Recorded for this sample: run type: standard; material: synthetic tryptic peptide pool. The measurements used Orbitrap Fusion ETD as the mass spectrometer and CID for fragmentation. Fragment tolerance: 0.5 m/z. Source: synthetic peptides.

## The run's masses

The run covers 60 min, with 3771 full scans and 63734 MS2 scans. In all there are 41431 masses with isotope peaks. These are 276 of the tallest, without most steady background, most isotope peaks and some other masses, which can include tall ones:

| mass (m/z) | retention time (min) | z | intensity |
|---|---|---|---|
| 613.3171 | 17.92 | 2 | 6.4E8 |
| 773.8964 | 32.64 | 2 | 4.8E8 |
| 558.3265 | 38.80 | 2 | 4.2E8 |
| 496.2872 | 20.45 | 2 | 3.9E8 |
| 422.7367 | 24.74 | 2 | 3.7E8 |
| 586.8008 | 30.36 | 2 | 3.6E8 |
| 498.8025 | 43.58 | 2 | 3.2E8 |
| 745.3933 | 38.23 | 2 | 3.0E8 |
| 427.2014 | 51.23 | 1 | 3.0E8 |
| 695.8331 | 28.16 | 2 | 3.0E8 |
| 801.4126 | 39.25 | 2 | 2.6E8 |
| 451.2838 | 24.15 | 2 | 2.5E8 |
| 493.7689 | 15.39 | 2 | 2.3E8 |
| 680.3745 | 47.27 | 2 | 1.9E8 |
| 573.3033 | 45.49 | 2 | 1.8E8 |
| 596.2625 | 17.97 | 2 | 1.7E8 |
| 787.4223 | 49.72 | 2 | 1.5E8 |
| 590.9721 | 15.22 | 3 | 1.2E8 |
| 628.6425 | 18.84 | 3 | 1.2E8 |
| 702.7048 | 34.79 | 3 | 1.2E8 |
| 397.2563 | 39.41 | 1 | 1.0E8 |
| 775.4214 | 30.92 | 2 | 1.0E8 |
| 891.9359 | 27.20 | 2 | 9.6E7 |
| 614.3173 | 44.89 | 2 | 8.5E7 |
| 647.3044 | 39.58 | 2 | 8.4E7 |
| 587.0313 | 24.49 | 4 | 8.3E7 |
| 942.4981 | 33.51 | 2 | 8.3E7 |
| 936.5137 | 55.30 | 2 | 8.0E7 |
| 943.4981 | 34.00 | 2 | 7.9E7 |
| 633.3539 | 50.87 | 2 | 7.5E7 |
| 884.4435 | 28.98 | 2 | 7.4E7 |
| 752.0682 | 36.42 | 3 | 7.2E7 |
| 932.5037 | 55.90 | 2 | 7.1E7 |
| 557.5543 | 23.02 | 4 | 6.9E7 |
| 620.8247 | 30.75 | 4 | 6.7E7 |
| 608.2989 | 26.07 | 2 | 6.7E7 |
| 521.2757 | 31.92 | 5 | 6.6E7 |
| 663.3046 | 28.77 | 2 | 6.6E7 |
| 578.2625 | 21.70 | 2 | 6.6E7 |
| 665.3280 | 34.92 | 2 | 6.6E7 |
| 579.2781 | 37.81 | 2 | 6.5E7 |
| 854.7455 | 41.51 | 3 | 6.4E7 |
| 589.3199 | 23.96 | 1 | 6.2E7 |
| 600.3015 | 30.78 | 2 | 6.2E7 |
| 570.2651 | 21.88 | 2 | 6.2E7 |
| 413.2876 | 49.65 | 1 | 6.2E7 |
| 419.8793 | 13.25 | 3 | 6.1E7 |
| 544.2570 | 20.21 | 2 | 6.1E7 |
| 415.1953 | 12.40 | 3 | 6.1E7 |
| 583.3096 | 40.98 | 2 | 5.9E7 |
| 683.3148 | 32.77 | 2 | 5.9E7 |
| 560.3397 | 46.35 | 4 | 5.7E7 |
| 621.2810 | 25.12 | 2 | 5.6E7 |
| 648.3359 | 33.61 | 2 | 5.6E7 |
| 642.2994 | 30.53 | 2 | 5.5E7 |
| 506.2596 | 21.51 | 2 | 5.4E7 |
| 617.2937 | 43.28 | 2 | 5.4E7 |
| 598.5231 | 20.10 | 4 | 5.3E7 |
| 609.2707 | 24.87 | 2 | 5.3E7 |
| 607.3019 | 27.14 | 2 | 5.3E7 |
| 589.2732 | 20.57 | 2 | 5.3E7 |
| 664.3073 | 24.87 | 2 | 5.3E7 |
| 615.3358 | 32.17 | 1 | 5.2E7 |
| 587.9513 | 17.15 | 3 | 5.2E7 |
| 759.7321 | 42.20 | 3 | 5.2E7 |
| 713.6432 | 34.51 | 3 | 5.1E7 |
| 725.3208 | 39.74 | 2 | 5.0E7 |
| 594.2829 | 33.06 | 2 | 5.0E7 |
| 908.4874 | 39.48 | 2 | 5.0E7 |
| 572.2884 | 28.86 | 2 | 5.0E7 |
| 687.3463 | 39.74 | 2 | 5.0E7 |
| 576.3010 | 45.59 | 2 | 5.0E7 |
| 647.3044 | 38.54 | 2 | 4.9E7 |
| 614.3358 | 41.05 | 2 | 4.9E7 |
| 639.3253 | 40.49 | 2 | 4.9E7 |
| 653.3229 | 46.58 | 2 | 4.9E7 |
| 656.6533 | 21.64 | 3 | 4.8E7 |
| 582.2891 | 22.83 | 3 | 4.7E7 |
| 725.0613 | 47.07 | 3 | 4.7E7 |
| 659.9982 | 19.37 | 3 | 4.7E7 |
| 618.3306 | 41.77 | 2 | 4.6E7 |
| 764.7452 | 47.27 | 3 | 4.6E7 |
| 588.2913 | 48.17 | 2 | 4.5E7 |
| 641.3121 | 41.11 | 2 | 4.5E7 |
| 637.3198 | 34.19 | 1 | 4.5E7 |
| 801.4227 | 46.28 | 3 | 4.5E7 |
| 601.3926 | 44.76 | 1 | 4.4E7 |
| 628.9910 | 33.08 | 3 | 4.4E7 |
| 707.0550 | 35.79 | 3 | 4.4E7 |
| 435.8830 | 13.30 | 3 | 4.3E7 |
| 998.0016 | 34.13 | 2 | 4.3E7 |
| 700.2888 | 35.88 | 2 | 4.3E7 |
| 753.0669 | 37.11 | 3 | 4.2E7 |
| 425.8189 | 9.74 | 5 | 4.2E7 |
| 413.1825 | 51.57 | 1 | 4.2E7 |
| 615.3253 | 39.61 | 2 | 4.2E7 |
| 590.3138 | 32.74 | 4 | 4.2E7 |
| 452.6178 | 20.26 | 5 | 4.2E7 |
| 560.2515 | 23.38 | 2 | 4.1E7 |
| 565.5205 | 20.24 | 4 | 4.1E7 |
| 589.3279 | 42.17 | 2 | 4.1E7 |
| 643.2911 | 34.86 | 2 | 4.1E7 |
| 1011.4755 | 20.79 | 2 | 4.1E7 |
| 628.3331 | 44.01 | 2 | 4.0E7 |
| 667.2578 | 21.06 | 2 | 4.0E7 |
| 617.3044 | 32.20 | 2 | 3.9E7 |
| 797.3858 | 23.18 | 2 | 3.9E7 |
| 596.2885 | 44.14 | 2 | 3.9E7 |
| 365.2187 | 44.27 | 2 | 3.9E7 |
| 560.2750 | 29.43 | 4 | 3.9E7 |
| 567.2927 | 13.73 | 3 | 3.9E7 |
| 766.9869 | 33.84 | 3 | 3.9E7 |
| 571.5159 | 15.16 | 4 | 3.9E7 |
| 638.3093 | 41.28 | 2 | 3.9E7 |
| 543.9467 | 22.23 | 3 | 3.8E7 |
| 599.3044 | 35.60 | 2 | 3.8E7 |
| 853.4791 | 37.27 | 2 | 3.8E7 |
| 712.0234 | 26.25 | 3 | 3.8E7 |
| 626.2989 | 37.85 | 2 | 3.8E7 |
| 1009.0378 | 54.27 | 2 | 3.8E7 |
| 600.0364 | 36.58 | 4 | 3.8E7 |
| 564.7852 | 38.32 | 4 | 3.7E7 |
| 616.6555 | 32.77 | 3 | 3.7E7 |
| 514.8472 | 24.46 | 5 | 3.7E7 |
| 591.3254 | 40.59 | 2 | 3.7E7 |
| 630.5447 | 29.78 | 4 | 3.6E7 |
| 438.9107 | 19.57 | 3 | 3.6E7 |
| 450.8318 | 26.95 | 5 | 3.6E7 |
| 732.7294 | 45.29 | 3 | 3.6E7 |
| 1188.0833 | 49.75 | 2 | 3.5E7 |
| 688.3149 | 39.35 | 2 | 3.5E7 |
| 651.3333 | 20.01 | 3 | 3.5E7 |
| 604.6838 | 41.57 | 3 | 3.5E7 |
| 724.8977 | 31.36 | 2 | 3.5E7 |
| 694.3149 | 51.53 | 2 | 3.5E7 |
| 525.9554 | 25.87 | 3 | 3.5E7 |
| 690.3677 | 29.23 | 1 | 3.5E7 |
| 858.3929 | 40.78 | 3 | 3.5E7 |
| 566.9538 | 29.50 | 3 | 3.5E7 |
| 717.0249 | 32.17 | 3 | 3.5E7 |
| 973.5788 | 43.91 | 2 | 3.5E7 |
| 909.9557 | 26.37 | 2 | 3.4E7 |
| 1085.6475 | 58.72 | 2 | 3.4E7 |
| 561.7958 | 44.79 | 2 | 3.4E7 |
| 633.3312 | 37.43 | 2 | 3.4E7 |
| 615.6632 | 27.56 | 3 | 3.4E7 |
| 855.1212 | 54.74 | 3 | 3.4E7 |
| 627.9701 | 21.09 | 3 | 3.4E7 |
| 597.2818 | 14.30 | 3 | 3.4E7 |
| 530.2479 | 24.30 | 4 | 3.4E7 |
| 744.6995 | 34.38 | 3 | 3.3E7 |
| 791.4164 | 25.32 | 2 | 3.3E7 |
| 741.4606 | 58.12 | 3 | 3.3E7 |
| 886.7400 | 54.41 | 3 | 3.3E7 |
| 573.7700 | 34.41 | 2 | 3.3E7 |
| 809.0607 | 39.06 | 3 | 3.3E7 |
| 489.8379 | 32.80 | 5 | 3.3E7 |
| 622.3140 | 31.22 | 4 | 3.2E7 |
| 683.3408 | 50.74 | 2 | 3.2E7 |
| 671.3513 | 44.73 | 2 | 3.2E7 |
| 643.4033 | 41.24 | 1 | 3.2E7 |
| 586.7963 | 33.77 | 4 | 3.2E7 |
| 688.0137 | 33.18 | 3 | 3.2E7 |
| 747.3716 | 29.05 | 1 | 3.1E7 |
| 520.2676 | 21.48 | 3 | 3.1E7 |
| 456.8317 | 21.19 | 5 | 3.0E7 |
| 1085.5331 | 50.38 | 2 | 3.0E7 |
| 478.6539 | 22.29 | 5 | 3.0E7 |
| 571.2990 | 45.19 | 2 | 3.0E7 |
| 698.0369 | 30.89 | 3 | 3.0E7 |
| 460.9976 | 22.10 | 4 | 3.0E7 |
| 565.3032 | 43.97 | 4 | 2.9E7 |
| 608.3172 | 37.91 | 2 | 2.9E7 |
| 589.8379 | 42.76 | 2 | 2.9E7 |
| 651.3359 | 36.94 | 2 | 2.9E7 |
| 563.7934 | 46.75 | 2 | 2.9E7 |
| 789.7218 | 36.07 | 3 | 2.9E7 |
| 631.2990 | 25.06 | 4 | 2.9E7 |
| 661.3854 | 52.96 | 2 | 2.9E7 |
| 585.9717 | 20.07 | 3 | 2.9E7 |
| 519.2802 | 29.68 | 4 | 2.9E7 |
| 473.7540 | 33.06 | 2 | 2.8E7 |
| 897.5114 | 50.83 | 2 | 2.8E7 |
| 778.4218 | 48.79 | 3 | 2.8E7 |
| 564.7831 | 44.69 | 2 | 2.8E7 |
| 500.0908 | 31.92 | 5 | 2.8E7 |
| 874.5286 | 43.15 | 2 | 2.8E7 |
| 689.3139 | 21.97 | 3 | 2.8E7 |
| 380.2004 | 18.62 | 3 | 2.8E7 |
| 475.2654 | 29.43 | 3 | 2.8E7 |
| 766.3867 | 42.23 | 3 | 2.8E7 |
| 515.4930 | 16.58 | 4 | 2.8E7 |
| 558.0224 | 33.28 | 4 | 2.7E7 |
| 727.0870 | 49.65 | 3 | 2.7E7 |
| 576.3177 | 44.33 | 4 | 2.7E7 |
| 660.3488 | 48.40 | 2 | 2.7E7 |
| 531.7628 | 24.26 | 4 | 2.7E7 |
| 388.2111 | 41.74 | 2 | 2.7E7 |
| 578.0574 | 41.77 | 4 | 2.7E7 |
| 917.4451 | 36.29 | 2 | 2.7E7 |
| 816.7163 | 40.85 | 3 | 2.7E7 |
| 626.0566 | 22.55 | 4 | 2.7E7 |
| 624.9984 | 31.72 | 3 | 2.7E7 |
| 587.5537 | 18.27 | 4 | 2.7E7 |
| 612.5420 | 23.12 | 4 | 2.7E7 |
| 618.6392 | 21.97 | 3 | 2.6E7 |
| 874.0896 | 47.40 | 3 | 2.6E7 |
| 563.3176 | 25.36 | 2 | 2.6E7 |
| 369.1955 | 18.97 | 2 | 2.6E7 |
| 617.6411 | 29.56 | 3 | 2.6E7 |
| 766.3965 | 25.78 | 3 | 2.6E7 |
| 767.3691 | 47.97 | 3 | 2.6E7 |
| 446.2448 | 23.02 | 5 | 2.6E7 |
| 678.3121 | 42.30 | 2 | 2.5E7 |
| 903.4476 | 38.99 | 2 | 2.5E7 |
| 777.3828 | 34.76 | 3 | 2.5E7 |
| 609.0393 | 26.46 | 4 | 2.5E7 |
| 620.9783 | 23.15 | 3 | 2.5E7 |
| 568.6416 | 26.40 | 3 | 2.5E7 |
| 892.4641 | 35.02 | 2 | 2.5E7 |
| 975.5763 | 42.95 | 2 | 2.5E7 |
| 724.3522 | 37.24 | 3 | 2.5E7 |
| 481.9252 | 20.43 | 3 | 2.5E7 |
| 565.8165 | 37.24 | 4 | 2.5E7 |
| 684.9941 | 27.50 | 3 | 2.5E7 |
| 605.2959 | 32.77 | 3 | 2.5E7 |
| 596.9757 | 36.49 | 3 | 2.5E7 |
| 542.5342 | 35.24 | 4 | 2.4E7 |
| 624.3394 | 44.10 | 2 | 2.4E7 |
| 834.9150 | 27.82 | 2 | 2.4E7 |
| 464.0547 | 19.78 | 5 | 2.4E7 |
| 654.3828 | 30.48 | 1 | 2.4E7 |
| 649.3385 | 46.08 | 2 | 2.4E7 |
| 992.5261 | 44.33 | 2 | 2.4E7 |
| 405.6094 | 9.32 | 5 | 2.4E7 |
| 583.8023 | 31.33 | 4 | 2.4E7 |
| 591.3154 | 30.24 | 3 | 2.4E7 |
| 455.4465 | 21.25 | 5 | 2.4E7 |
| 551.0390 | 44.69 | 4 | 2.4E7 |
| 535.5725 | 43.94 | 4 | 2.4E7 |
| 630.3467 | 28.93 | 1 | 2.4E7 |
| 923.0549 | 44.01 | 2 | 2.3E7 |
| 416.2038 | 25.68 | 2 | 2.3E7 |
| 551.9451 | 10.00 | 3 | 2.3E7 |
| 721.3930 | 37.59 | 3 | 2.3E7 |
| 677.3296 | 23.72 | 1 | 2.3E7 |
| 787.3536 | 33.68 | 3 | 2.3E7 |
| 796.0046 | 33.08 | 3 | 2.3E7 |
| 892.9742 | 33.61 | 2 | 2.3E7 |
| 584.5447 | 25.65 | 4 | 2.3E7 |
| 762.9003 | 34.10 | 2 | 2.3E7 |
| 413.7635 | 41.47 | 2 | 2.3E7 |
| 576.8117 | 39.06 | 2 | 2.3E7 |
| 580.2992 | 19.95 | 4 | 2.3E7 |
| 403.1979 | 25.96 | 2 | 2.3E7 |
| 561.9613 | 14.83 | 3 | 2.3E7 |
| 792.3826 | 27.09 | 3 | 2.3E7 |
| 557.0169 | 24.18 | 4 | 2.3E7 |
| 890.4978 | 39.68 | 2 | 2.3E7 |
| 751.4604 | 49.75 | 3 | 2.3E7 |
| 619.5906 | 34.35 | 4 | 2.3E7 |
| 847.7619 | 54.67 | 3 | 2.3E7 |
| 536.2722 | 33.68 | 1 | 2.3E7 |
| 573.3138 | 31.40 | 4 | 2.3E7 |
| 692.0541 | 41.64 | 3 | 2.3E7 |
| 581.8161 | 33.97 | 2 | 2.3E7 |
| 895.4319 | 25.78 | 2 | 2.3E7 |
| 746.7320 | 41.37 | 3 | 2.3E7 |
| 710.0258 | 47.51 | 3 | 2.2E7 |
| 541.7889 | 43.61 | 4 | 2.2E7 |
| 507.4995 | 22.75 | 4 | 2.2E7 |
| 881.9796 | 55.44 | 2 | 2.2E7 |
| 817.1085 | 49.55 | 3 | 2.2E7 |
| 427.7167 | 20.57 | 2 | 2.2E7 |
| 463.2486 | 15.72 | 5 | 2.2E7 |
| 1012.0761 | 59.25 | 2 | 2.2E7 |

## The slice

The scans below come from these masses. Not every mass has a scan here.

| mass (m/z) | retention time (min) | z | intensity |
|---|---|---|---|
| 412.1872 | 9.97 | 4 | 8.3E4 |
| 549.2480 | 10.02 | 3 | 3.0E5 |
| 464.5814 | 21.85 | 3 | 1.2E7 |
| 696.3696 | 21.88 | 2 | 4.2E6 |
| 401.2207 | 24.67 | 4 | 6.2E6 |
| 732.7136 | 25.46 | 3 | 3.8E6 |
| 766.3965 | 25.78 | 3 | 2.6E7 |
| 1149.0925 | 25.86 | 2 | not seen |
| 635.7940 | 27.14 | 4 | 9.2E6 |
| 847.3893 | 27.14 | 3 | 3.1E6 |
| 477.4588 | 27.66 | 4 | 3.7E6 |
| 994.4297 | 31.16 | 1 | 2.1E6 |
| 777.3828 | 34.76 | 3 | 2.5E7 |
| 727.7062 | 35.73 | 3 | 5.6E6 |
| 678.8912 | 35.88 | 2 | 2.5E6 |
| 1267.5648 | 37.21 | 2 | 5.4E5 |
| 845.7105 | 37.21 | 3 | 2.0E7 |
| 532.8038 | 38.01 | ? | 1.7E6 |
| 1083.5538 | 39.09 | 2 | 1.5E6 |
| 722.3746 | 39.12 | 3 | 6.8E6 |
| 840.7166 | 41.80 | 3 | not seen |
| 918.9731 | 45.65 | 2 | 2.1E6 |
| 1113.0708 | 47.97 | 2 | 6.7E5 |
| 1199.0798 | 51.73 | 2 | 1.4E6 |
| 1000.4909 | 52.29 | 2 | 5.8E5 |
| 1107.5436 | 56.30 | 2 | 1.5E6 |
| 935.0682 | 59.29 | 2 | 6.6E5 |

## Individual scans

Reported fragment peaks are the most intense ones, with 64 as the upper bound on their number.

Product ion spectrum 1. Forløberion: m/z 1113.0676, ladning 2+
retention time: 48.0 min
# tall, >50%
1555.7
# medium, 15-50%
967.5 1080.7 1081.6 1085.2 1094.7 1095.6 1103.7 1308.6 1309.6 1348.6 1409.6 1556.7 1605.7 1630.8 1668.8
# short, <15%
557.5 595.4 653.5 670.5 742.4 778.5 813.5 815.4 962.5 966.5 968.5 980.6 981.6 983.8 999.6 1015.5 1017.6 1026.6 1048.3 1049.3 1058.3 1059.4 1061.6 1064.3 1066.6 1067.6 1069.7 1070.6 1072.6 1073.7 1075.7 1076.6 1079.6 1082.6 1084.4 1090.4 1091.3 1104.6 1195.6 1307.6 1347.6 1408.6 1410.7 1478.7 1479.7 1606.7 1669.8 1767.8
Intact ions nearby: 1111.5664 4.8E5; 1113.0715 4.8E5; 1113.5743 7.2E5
Fragment annotation:
mz,ion
595.4,y5+
742.4,y6+ +M[Oxidation]
813.5,y7+ +A
1015.5,y9+ +TT
1555.7,y14+
778.5,y14++
1668.8,y15+ +I
1767.8,y16+ +V
557.5,b5+
670.5,b6+ +I
1082.6,b10+
1630.8,b15+
653.5,b6-NH3+
1556.7,y14+ isotope
1669.8,y15+ isotope
Proposed sequence: MNLVVIPDSLQTTAM[Oxidation]PQTLH
Match probability: 90%
Other possibilities: none found

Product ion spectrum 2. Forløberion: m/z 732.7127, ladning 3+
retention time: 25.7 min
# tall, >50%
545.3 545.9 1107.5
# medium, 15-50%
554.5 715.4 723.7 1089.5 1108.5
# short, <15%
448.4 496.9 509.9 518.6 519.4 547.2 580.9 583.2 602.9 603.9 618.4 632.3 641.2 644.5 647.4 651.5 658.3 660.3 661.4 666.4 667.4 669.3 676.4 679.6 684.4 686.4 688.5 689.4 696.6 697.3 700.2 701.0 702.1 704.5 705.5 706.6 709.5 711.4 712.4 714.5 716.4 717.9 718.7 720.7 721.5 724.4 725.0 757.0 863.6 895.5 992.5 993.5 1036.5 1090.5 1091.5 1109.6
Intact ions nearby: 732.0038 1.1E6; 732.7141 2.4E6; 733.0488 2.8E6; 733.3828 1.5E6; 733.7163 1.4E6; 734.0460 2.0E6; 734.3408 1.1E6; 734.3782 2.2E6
Fragment annotation:
mz,ion
547.2,y4+
895.5,y8+
448.4,y8++
992.5,y9+ +P
1089.5,y10+ +P
545.3,y10++
580.9,y11++ +A
583.2,b5+
1036.5,b10+
1107.5,b11+ +A
554.5,b11++
602.9,b12++ +P
993.5,y9+ isotope
1090.5,y10+ isotope
1108.5,b11+ isotope
Proposed sequence: RSEPLPPSATAPPPPGPM[Oxidation]QPR
Match probability: 98%
Other possibilities: none found

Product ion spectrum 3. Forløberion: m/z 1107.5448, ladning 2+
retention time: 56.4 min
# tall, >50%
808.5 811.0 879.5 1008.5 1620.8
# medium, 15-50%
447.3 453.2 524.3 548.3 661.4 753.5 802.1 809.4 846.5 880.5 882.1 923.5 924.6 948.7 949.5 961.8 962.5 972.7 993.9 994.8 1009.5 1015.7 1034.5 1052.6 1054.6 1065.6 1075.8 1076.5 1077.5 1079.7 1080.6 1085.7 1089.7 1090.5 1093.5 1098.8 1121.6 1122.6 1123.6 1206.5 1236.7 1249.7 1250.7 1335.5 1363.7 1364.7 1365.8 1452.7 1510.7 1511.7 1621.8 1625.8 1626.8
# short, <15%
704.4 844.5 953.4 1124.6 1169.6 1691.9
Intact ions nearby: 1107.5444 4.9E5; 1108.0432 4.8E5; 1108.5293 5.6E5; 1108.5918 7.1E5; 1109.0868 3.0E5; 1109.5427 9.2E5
Fragment annotation:
mz,ion
447.3,y4+
548.3,y5+ +T
661.4,y6+ +L
808.5,y7+ +F
879.5,y8+ +A
1008.5,y9+ +E
1121.6,y10+ +L
1249.7,y11+ +Q
1363.7,y12+ +N
1510.7,y13+ +F
1625.8,y14+ +D
1015.7,y18++
704.4,b7+
1093.5,b10+ +FNQ
1206.5,b11+ +L
1335.5,b12+ +E
1098.8,p-H2O++
809.4,y7+ isotope
880.5,y8+ isotope
1009.5,y9+ isotope
1122.6,y10+ isotope
1250.7,y11+ isotope
1364.7,y12+ isotope
1511.7,y13+ isotope
1626.8,y14+ isotope
Proposed sequence: IASADMDFNQLEAFLTAQTK
Match probability: 99%
Other possibilities: none found

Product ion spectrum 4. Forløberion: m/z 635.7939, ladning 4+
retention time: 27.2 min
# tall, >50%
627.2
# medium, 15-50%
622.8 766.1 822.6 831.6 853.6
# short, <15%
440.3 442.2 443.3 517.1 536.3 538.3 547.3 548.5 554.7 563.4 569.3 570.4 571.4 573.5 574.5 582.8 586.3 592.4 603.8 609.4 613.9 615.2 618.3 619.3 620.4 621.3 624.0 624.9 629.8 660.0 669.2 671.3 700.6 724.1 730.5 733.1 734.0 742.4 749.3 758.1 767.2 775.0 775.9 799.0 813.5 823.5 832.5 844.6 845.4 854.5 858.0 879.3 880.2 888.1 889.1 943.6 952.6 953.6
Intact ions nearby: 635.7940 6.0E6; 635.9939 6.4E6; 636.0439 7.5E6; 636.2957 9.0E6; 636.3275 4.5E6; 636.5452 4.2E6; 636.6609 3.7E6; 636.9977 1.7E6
Fragment annotation:
mz,ion
536.3,y4+
822.6,y14++
775.0,b14++
831.6,b15++ +L
888.1,b16++ +L
766.1,y6+ or b14-H2O++
Proposed sequence: EC[Carbamidomethyl]SHALQAEDAHQALLETM[Oxidation]QNK
Match probability: 99%
Other possibilities: none found

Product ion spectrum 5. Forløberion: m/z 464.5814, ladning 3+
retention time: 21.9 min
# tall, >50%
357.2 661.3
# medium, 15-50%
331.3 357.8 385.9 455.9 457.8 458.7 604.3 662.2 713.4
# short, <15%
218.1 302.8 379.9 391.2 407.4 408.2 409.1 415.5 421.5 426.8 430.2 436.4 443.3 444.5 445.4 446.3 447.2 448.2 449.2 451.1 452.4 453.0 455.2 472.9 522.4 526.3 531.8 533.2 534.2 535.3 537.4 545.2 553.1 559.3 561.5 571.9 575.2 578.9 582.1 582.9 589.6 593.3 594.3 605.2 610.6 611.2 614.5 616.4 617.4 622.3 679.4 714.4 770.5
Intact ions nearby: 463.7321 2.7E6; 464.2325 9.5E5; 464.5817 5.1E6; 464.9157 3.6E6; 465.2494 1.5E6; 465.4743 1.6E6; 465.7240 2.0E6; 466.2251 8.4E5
Fragment annotation:
mz,ion
218.1,y2+ +AK
331.3,y3+ +L
430.2,y4+ +V
559.3,y5+ +E
616.4,y6+ +G
713.4,y7+ +P
357.2,y7++
770.5,y8+ +G
385.9,y8++
421.5,y9++ +A
409.1,b4+
622.3,b7+ +AAA
679.4,b8+ +G
533.2,b6-H2O+
604.3,b7-H2O+
302.8,b7-H2O++
661.3,b8-H2O+
578.9,b13-H2O++
614.5,b14-H2O++
458.7,p-H2O+++
534.2,b6-H2O+ isotope
605.2,b7-H2O+ isotope
617.4,y6+ isotope
662.2,b8-H2O+ isotope
714.4,y7+ isotope
Proposed sequence: EAAHAAAGPGEVLAK
Match probability: 99%
Other possibilities: none found

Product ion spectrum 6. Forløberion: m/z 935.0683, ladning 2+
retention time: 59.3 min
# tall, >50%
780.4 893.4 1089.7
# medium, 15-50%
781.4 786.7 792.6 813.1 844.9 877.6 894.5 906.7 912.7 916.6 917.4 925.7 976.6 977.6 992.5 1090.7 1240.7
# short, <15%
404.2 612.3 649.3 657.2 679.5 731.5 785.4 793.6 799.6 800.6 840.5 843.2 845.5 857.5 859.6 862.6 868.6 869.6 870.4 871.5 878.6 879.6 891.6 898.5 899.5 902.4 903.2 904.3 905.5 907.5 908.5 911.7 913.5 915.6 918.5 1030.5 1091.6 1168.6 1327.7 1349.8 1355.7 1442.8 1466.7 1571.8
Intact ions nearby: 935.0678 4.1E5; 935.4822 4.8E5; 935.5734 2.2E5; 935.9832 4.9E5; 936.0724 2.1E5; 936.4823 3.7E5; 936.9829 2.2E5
Fragment annotation:
mz,ion
780.4,y6+
893.4,y7+ +L
992.5,y8+ +V
1571.8,y14+
786.7,y14++
843.2,y15++ +I
877.6,b9+
976.6,b10+ +V
1089.7,b11+ +L
1349.8,b13+ +PY
813.1,b15++ +QM[Oxidation]
859.6,b9-H2O+
781.4,y6+ isotope
894.5,y7+ isotope
977.6,b10+ isotope
1090.7,b11+ isotope
Proposed sequence: LAIPAAKLVVLPYQM[Oxidation]LL
Match probability: 99%
Other possibilities: none found

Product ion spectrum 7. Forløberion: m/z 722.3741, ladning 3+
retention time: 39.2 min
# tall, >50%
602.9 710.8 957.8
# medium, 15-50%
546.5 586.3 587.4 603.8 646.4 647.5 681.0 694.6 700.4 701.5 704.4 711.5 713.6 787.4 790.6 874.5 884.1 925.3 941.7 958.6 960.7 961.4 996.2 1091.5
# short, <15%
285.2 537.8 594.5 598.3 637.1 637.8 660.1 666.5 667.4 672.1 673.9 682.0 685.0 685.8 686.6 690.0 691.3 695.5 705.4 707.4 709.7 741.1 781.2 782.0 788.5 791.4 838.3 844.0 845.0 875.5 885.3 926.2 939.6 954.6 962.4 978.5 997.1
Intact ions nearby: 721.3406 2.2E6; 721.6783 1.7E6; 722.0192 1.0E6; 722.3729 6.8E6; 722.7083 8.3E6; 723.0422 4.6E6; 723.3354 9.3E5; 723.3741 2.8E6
Fragment annotation:
mz,ion
586.3,y6+
700.4,y7+ +N
787.4,y8+ +S
874.5,y9+ +S
961.4,y10+ +S
594.5,y12++ +LI
741.1,y15++ +PPV
598.3,b5+
978.5,b9+
1091.5,b10+ +L
546.5,b10++
602.9,b11++ +I
646.4,b12++ +S
690.0,b13++ +S
790.6,b15++ +SN
925.3,b18++ +PTA
960.7,b19++ +A
996.2,b20++ +A
681.0,b13-H2O++
587.4,y6+ isotope
701.5,y7+ isotope
788.5,y8+ isotope
875.5,y9+ isotope
962.4,y10+ isotope
Proposed sequence: HSMEISPPVLISSSNPTAAAR
Match probability: 99%
Other possibilities: none found

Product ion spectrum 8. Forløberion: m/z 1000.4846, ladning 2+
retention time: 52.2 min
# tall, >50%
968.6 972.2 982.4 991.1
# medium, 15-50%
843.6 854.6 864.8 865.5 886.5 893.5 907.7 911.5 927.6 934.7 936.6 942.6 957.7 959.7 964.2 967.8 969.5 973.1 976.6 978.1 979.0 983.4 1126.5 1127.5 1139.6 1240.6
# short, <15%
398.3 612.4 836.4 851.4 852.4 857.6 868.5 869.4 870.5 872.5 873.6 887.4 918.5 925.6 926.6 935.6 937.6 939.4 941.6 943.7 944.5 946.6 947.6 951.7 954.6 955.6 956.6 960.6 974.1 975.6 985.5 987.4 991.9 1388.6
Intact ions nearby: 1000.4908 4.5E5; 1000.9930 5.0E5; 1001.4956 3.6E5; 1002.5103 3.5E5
Fragment annotation:
mz,ion
398.3,y3+ +HLE
612.4,y5+ +TI
854.6,y7+ +LE
1240.6,y10+ +EQE
843.6,y14++
907.7,y15++ +Q
1388.6,b12+
836.4,y7-H2O+
991.1,p-H2O++
Proposed sequence: VSQMNSLEQELETIHLE
Match probability: 99%
Other possibilities: none found

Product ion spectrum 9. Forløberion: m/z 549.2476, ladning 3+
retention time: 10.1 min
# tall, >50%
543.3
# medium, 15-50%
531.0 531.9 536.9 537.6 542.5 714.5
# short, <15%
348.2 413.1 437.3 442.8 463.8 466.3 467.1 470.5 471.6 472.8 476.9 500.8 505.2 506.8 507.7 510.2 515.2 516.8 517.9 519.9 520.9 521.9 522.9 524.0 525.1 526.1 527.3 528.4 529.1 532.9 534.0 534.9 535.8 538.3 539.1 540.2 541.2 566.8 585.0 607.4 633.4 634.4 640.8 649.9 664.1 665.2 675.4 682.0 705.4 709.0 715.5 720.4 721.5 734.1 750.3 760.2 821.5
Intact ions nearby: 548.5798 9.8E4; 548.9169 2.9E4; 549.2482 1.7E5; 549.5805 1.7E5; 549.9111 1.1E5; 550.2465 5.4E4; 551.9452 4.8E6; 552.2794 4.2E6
Fragment annotation:
mz,ion
348.2,y4+
720.4,y8+
543.3,p-H2O+++
Proposed sequence: MTSHGSSHTSGVESGGK
Match probability: 99%
Other possibilities: none found

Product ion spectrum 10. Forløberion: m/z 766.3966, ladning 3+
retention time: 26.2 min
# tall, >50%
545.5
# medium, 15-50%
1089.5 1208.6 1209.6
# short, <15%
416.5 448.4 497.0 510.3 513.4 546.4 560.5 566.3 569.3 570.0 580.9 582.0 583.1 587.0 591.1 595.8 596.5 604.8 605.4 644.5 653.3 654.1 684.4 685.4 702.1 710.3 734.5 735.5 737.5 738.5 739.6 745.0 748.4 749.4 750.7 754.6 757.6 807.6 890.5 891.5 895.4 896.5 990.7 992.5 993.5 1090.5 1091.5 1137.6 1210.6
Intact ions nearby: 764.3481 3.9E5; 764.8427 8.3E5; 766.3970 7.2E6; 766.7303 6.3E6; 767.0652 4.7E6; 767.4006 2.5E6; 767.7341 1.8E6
Relative to scan 2, the neutral mass is about 101.05 Da heavier. Shared peaks include that scan's y8+, y8++, y9+, y10+ and y10++. Shifted by that mass, divided by the ion's charge: that scan's b5+ to 684.4 (b6+ here), b11+ to 1208.6 (b12+ here), b11++ to 604.8 (b12++ here), b12++ to 653.3 (b13++ here).
Fragment annotation:
mz,ion
895.4,y8+
448.4,y8++
992.5,y9+ +P
497.0,y9++
1089.5,y10+ +P
545.5,y10++
710.3,y14++
807.6,y16++ +PP
684.4,b6+
1208.6,b12+
604.8,b12++
653.3,b13++ +P
560.5,b11-H2O++
595.8,b12-H2O++
685.4,b6+ isotope
896.5,y8+ isotope
993.5,y9+ isotope
1090.5,y10+ isotope
1209.6,b12+ isotope
Proposed sequence: TRSEPLPPSATAPPPPGPM[Oxidation]QPR
Match probability: 90%
Other possibilities: none found

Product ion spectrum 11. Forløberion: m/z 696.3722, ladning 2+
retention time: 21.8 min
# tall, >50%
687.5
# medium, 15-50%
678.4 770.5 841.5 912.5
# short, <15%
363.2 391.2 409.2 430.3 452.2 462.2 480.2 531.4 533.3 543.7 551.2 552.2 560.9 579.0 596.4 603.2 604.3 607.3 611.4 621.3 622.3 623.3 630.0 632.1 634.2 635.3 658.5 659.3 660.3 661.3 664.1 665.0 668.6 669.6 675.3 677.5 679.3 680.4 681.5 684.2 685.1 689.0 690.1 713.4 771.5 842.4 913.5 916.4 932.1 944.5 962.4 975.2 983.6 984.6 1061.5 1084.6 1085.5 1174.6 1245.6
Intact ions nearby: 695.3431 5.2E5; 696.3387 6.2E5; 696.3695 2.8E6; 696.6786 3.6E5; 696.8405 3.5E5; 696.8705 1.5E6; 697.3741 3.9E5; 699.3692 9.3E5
The same neutral mass as scan 5, at another charge and at about the same time. Recurring here: that scan's b4+, b7+, b8+, y4+, y7+ and y8+.
Fragment annotation:
mz,ion
430.3,y4+
713.4,y7+ +PGE
770.5,y8+ +G
841.5,y9+ +A
912.5,y10+ +A
983.6,y11+ +A
560.9,y12++ +H
409.2,b4+
480.2,b5+ +A
551.2,b6+ +A
622.3,b7+ +A
679.3,b8+ +G
962.4,b11+ +PGE
1061.5,b12+ +V
1174.6,b13+ +L
1245.6,b14+ +A
391.2,b4-H2O+
462.2,b5-H2O+
533.3,b6-H2O+
604.3,b7-H2O+
944.5,b11-H2O+
452.2,a5+
687.5,p-H2O++
552.2,b6+ isotope
623.3,b7+ isotope
680.4,b8+ isotope
771.5,y8+ isotope
842.4,y9+ isotope
913.5,y10+ isotope
984.6,y11+ isotope
Proposed sequence: EAAHAAAGPGEVLAK
Match probability: 90%
Other possibilities: none found

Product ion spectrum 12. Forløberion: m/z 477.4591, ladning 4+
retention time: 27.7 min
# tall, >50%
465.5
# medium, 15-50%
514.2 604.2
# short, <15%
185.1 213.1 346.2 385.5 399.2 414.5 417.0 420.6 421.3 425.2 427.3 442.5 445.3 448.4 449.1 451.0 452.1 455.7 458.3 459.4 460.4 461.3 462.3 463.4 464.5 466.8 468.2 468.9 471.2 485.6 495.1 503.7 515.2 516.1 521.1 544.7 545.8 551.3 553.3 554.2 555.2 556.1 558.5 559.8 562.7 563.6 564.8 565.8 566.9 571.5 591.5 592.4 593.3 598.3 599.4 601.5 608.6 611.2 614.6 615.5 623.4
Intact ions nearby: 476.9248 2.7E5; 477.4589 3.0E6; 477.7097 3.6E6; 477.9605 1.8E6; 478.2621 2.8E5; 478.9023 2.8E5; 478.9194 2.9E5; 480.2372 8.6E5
Fragment annotation:
mz,ion
425.2,y3+ +SYR
554.2,y4+ +E
465.5,y11+++
565.8,y13+++ +WD
604.2,y14+++ +D
514.2,b4+
515.2,b4+ isotope
555.2,y4+ isotope
Proposed sequence: PDWDSRESWGHESYR
Match probability: 99%
Other possibilities: none found

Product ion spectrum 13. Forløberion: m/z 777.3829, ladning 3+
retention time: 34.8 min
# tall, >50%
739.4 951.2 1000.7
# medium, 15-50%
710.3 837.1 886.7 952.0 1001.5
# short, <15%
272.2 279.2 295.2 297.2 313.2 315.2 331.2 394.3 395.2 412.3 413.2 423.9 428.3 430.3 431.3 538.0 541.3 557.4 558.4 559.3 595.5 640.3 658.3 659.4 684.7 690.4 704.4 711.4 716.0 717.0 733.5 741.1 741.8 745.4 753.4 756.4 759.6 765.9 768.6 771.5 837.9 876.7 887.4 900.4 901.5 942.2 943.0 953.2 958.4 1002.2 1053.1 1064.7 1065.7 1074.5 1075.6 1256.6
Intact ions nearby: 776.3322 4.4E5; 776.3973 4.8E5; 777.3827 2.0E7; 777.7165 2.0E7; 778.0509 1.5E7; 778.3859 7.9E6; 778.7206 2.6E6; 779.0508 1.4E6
Fragment annotation:
mz,ion
423.9,y6++
538.0,y8++ +VE
659.4,y10++ +QD
716.0,y11++ +L
837.1,y13++ +IE
886.7,y14++ +V
951.2,y15++ +E
1000.7,y16++ +V
1064.7,y17++ +K
710.3,y17+++
739.4,y18+++ +S
430.3,b4+
559.3,b5+ +E
658.3,b6+ +V
313.2,b3-H2O+
412.3,b4-H2O+
640.3,b6-H2O+
413.2,b4-H2O+ isotope
431.3,b4+ isotope
Proposed sequence: DSKVEVIELQDVEC[Carbamidomethyl]EERPR
Match probability: 99%
Other possibilities: none found

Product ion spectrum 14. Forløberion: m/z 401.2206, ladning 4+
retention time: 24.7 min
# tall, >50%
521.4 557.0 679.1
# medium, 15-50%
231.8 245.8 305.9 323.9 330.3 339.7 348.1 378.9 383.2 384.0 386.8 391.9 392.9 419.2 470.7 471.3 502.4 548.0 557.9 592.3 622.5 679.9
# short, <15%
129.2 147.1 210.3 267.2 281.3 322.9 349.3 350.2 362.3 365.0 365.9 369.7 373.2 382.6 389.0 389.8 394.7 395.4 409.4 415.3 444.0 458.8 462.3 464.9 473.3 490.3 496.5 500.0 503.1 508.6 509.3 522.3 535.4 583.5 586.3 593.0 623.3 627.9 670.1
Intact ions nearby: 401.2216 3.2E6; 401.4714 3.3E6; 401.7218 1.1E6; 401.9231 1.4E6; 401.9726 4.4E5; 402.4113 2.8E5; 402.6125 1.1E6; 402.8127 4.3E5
Fragment annotation:
mz,ion
147.1,y1+ +K
473.3,y4+ +NLV
586.3,y5+ +I
362.3,y6++ +H
470.7,y8++ +C[Carbamidomethyl]G
521.4,y9++ +T
557.0,y10++ +A
592.3,y11++ +A
395.4,y11+++
627.9,y12++ +A
502.4,y14+++ +LH
348.1,b3+ +PLH
419.2,b4+ +A
210.3,b4++
490.3,b5+ +A
245.8,b5++
281.3,b6++ +A
622.5,b12++
679.1,b13++ +L
322.9,b7-H2O++
Proposed sequence: PLHAAATC[Carbamidomethyl]GHINLVK
Match probability: 99%
Other possibilities: none found

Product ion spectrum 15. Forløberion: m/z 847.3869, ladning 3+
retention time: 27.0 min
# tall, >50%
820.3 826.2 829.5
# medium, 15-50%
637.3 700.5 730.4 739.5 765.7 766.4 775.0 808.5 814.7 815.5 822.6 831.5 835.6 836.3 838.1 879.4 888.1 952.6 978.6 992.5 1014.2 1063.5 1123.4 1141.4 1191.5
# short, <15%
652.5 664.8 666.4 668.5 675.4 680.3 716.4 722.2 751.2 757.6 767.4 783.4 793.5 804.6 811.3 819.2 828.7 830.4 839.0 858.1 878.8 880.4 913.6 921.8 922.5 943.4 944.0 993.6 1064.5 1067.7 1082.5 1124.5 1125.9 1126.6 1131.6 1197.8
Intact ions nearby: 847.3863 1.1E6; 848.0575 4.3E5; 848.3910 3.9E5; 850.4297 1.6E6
Same neutral mass as scan 4, at another charge and at about the same time. Shared peaks include that scan's b14++, b15++, b16++ and y14++.
Fragment annotation:
mz,ion
637.3,y5+
766.4,y6+ +E
879.4,y7+ +L
992.5,y8+ +L
1063.5,y9+ +A
1191.5,y10+ +Q
664.8,y11++ +H
700.5,y12++ +A
822.6,y14++ +ED
858.1,y15++ +A
921.8,y16++ +Q
978.6,y17++ +L
1014.2,y18++ +A
1082.5,y19++ +H
826.2,b7+
1141.4,b10+ +AED
675.4,b12++ +AH
739.5,b13++ +Q
775.0,b14++ +A
831.5,b15++ +L
888.1,b16++ +L
952.6,b17++ +E
680.3,b6-H2O+
1123.4,b10-H2O+
730.4,b13-H2O++
1067.7,b19-H2O++
767.4,y6+ isotope
993.6,y8+ isotope
1064.5,y9+ isotope
1124.5,b10-H2O+ isotope
Proposed sequence: EC[Carbamidomethyl]SHALQAEDAHQALLETM[Oxidation]QNK
Match probability: 99%
Other possibilities: none found

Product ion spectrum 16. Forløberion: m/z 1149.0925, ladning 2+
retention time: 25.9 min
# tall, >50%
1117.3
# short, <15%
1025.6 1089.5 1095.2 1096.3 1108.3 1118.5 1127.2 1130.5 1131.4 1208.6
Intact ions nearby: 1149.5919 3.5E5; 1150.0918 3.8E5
Fragment annotation: none made
Proposed sequence: TRSEPLPPSATAPPPPGPM[Oxidation]QPR
Match probability: 60%
Other possibilities: none found

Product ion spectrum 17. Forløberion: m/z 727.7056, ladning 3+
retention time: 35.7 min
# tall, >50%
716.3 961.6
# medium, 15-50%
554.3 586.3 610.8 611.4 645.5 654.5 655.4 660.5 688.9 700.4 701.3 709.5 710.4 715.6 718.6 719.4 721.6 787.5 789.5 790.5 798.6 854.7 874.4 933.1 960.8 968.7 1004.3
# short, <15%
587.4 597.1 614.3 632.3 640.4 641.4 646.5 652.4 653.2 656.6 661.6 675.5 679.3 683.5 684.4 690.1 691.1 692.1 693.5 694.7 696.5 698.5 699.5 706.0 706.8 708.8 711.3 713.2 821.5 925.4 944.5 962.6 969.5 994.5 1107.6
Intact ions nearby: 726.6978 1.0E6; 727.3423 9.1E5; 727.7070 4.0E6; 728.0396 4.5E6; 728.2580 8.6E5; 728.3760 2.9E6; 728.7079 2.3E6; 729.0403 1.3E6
Compared with scan 7, this peptide measures about 15.99 Da heavier. Recurring here: that scan's y6+, y7+, y8+, y9+ and y10+. Shifted by that mass, divided by the ion's charge: scan 7's b5+ to 614.3, b9+ to 994.5, b10+ to 1107.6, b10++ to 554.3, b11++ to 610.8.
Fragment annotation:
mz,ion
586.3,y6+
700.4,y7+ +N
787.5,y8+ +S
874.4,y9+ +S
961.6,y10+ +S
614.3,b5+
994.5,b9+
1107.6,b10+ +L
554.3,b10++
610.8,b11++ +I
654.5,b12++ +S
798.6,b15++ +SSN
933.1,b18++ +PTA
968.7,b19++ +A
1004.3,b20++ +A
789.5,b15-H2O++
587.4,y6+ isotope
962.6,y10+ isotope
Proposed sequence: HSM[Oxidation]EISPPVLISSSNPTAAAR
Match probability: 99%
Other possibilities: none found

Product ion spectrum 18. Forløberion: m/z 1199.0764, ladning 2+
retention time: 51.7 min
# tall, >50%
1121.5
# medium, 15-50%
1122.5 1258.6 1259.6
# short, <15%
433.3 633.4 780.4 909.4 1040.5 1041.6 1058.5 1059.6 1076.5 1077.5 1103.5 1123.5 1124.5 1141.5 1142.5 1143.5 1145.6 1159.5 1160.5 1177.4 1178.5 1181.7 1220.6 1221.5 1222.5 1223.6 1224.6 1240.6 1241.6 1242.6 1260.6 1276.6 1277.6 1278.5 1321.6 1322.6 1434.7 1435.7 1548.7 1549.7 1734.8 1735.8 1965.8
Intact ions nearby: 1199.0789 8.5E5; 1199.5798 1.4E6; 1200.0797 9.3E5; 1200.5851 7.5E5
Fragment annotation:
mz,ion
780.4,y6+
909.4,y7+ +E
1121.5,y9+ +PD
1220.6,y10+ +V
1321.6,y11+ +T
1434.7,y12+ +L
1734.8,y15+ +GEN
1076.5,b10+
1177.4,b11+ +T
1276.6,b12+ +V
1103.5,y9-H2O+
1058.5,b10-H2O+
1159.5,b11-H2O+
1258.6,b12-H2O+
1077.5,b10+ isotope
1122.5,y9+ isotope
1178.5,b11+ isotope
1221.5,y10+ isotope
1277.6,b12+ isotope
1322.6,y11+ isotope
1435.7,y12+ isotope
1735.8,y15+ isotope
Proposed sequence: STIFDVGENLTVPDEFTVEER
Match probability: 99%
Other possibilities: none found

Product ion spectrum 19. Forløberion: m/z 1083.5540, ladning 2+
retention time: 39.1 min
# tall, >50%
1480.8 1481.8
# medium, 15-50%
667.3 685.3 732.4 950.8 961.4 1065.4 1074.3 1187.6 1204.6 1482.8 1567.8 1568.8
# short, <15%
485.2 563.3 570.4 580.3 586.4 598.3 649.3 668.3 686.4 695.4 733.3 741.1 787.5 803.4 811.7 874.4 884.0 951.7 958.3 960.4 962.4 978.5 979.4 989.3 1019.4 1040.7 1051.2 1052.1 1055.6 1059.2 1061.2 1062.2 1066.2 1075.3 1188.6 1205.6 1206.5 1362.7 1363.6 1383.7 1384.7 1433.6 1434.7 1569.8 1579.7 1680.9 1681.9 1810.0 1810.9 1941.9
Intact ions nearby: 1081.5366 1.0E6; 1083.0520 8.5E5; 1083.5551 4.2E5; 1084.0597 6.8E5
Fragment annotation:
mz,ion
586.4,y6+
787.5,y8+ +SN
874.4,y9+ +S
961.4,y10+ +S
1187.6,y12+ +LI
1383.7,y14+ +PV
1480.8,y15+ +P
741.1,y15++
1567.8,y16+ +S
1680.9,y17+ +I
1810.0,y18+ +E
485.2,b4+
598.3,b5+ +I
685.3,b6+ +S
978.5,b9+ +PPV
1204.6,b11+ +LI
1579.7,b15+
580.3,b5-H2O+
667.3,b6-H2O+
960.4,b9-H2O+
570.4,a5+
1074.3,p-H2O++
668.3,b6-H2O+ isotope
686.4,b6+ isotope
962.4,y10+ isotope
979.4,b9+ isotope
1188.6,y12+ isotope
1205.6,b11+ isotope
1384.7,y14+ isotope
1481.8,y15+ isotope
1568.8,y16+ isotope
1681.9,y17+ isotope
1810.9,y18+ isotope
Proposed sequence: HSMEISPPVLISSSNPTAAAR isolated at M+1
Match probability: 99%
Other possibilities: none found

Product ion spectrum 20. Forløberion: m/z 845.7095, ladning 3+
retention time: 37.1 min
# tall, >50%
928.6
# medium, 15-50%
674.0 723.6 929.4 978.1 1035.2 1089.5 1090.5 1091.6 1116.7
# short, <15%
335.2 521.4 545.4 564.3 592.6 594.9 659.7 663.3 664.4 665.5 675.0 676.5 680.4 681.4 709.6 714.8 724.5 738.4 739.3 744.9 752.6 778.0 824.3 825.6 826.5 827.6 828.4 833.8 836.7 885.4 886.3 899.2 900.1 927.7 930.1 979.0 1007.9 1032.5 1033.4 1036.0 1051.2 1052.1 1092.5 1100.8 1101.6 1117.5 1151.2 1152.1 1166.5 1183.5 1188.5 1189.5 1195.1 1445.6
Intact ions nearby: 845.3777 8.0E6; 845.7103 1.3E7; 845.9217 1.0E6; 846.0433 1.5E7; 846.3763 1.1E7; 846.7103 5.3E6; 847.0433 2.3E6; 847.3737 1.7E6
Fragment annotation:
mz,ion
335.2,y3+ +TSK
521.4,y5+ +SV
738.4,y7+ +GC[Carbamidomethyl]
885.4,y8+ +M[Oxidation]
1032.5,y9+ +F
1089.5,y10+ +G
1188.5,y11+ +V
594.9,y11++
676.5,y12++ +Y
1183.5,b10+
674.0,b11++ +Y
1445.6,b12+ +V
723.6,b12++
825.6,b14++ +GF
899.2,b15++ +M[Oxidation]
1051.2,b18++ +GC[Carbamidomethyl]S
1100.8,b19++ +V
1151.2,b20++ +T
663.3,y6-H2O+
1166.5,b10-NH3+
739.3,y7+ isotope
886.3,y8+ isotope
1033.4,y9+ isotope
1090.5,y10+ isotope
Proposed sequence: AFAEHC[Carbamidomethyl]PELQYVGFM[Oxidation]GC[Carbamidomethyl]SVTSK isolated at M+1
Match probability: 70%
Other possibilities: AFAEHC[Carbamidomethyl]PELQ[Deamidated]YVGFM[Oxidation]GC[Carbamidomethyl]SVTSK 15%

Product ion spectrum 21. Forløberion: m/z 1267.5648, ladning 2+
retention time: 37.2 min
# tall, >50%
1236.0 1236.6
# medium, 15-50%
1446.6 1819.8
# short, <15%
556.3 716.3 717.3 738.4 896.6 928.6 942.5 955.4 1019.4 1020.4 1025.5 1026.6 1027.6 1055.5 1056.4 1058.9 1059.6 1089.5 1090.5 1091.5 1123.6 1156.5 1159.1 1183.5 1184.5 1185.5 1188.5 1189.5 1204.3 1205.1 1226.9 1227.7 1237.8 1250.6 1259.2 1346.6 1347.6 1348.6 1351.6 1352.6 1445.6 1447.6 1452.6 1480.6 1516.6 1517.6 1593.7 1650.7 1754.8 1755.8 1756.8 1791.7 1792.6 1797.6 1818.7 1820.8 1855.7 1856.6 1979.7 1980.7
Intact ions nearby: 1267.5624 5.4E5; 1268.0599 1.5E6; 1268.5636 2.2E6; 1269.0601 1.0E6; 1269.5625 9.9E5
Fragment annotation:
mz,ion
738.4,y7+
1089.5,y10+ +GFM[Oxidation]
1188.5,y11+ +V
1351.6,y12+ +Y
1818.7,y16+
556.3,b5+
716.3,b6+ +C[Carbamidomethyl]
942.5,b8+ +PE
1055.5,b9+ +L
1183.5,b10+ +Q
1346.6,b11+ +Y
1445.6,b12+ +V
717.3,b6+ isotope
1184.5,b10+ isotope
Proposed sequence: AFAEHC[Carbamidomethyl]PELQYVGFM[Oxidation]GC[Carbamidomethyl]SVTSK
Match probability: 90%
Other possibilities: none found

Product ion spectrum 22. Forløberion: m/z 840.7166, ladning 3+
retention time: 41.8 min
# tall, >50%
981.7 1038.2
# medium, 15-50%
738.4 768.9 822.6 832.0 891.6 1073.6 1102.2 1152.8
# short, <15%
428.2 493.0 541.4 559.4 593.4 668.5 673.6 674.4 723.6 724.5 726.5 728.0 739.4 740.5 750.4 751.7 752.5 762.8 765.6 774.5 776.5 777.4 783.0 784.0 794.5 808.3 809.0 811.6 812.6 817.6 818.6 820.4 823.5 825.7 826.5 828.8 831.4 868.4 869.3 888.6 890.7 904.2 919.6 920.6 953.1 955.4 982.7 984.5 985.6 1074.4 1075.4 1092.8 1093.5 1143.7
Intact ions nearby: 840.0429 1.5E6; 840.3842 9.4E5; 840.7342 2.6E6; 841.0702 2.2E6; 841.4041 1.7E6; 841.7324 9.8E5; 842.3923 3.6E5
Fragment annotation:
mz,ion
738.4,y7+
869.3,y8+ +M
1073.6,y10+ +GF
668.5,y12++ +YV
981.7,y17++
825.7,b14++
890.7,b15++ +M
919.6,b16++ +G
723.6,b12++ or y13-H2O++
739.4,y7+ isotope
1074.4,y10+ isotope
Proposed sequence: AFAEHC[Carbamidomethyl]PELQYVGFMGC[Carbamidomethyl]SVTSK isolated at M+2
Match probability: 90%
Other possibilities: none found

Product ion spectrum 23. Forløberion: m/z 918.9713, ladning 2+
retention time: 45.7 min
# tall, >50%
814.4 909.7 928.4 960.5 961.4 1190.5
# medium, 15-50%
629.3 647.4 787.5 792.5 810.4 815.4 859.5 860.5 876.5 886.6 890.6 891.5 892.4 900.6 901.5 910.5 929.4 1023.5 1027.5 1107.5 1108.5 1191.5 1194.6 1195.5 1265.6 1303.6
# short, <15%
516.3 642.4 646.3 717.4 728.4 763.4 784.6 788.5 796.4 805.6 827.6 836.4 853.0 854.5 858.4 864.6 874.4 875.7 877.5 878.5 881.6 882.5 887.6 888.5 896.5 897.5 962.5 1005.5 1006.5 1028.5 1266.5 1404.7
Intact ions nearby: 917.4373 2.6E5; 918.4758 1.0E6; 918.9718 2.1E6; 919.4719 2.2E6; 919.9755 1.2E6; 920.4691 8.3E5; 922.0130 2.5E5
Fragment annotation:
mz,ion
646.3,y5+
717.4,y6+ +A
814.4,y7+ +P
928.4,y8+ +N
1027.5,y9+ +V
1190.5,y10+ +Y
1303.6,y11+ +I
1404.7,y12+ +T
784.6,y13++ +Y
647.4,b6+
810.4,b7+ +Y
1023.5,b9+ +VN
516.3,b5-H2O+
629.3,b6-H2O+
891.5,b8-H2O+
1005.5,b9-H2O+
881.6,a8+
909.7,p-H2O++
815.4,y7+ isotope
892.4,b8-H2O+ isotope
929.4,y8+ isotope
1028.5,y9+ isotope
1191.5,y10+ isotope
Proposed sequence: VGLYTIYVNPANTHQF
Match probability: 99%
Other possibilities: none found

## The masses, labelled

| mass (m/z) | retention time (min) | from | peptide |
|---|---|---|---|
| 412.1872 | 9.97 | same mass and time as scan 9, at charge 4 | MTSHGSSHTSGVESGGK |
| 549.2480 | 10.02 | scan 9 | MTSHGSSHTSGVESGGK |
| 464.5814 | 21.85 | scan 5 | EAAHAAAGPGEVLAK |
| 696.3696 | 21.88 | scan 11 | EAAHAAAGPGEVLAK |
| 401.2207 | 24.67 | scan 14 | PLHAAATC[Carbamidomethyl]GHINLVK |
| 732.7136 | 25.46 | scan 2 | RSEPLPPSATAPPPPGPM[Oxidation]QPR |
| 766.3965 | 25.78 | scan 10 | TRSEPLPPSATAPPPPGPM[Oxidation]QPR |
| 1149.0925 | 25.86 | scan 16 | TRSEPLPPSATAPPPPGPM[Oxidation]QPR (uncertain) |
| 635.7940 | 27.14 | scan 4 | EC[Carbamidomethyl]SHALQAEDAHQALLETM[Oxidation]QNK |
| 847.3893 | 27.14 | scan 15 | EC[Carbamidomethyl]SHALQAEDAHQALLETM[Oxidation]QNK |
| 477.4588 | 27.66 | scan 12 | PDWDSRESWGHESYR |
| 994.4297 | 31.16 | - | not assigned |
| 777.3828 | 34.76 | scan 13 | DSKVEVIELQDVEC[Carbamidomethyl]EERPR |
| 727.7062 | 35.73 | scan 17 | HSM[Oxidation]EISPPVLISSSNPTAAAR |
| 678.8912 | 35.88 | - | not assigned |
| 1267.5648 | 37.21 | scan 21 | AFAEHC[Carbamidomethyl]PELQYVGFM[Oxidation]GC[Carbamidomethyl]SVTSK |
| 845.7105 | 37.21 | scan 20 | AFAEHC[Carbamidomethyl]PELQYVGFM[Oxidation]GC[Carbamidomethyl]SVTSK isolated at M+1 (uncertain) |
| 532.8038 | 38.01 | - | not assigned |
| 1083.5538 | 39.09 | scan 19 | HSMEISPPVLISSSNPTAAAR isolated at M+1 |
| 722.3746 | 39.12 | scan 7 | HSMEISPPVLISSSNPTAAAR |
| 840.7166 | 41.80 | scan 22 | AFAEHC[Carbamidomethyl]PELQYVGFMGC[Carbamidomethyl]SVTSK isolated at M+2 |
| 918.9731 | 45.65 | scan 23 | VGLYTIYVNPANTHQF |
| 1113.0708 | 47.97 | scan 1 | MNLVVIPDSLQTTAM[Oxidation]PQTLH |
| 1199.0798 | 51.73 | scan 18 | STIFDVGENLTVPDEFTVEER |
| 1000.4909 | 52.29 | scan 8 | VSQMNSLEQELETIHLE |
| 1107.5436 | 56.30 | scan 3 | IASADMDFNQLEAFLTAQTK |
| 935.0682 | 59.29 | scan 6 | LAIPAAKLVVLPYQM[Oxidation]LL |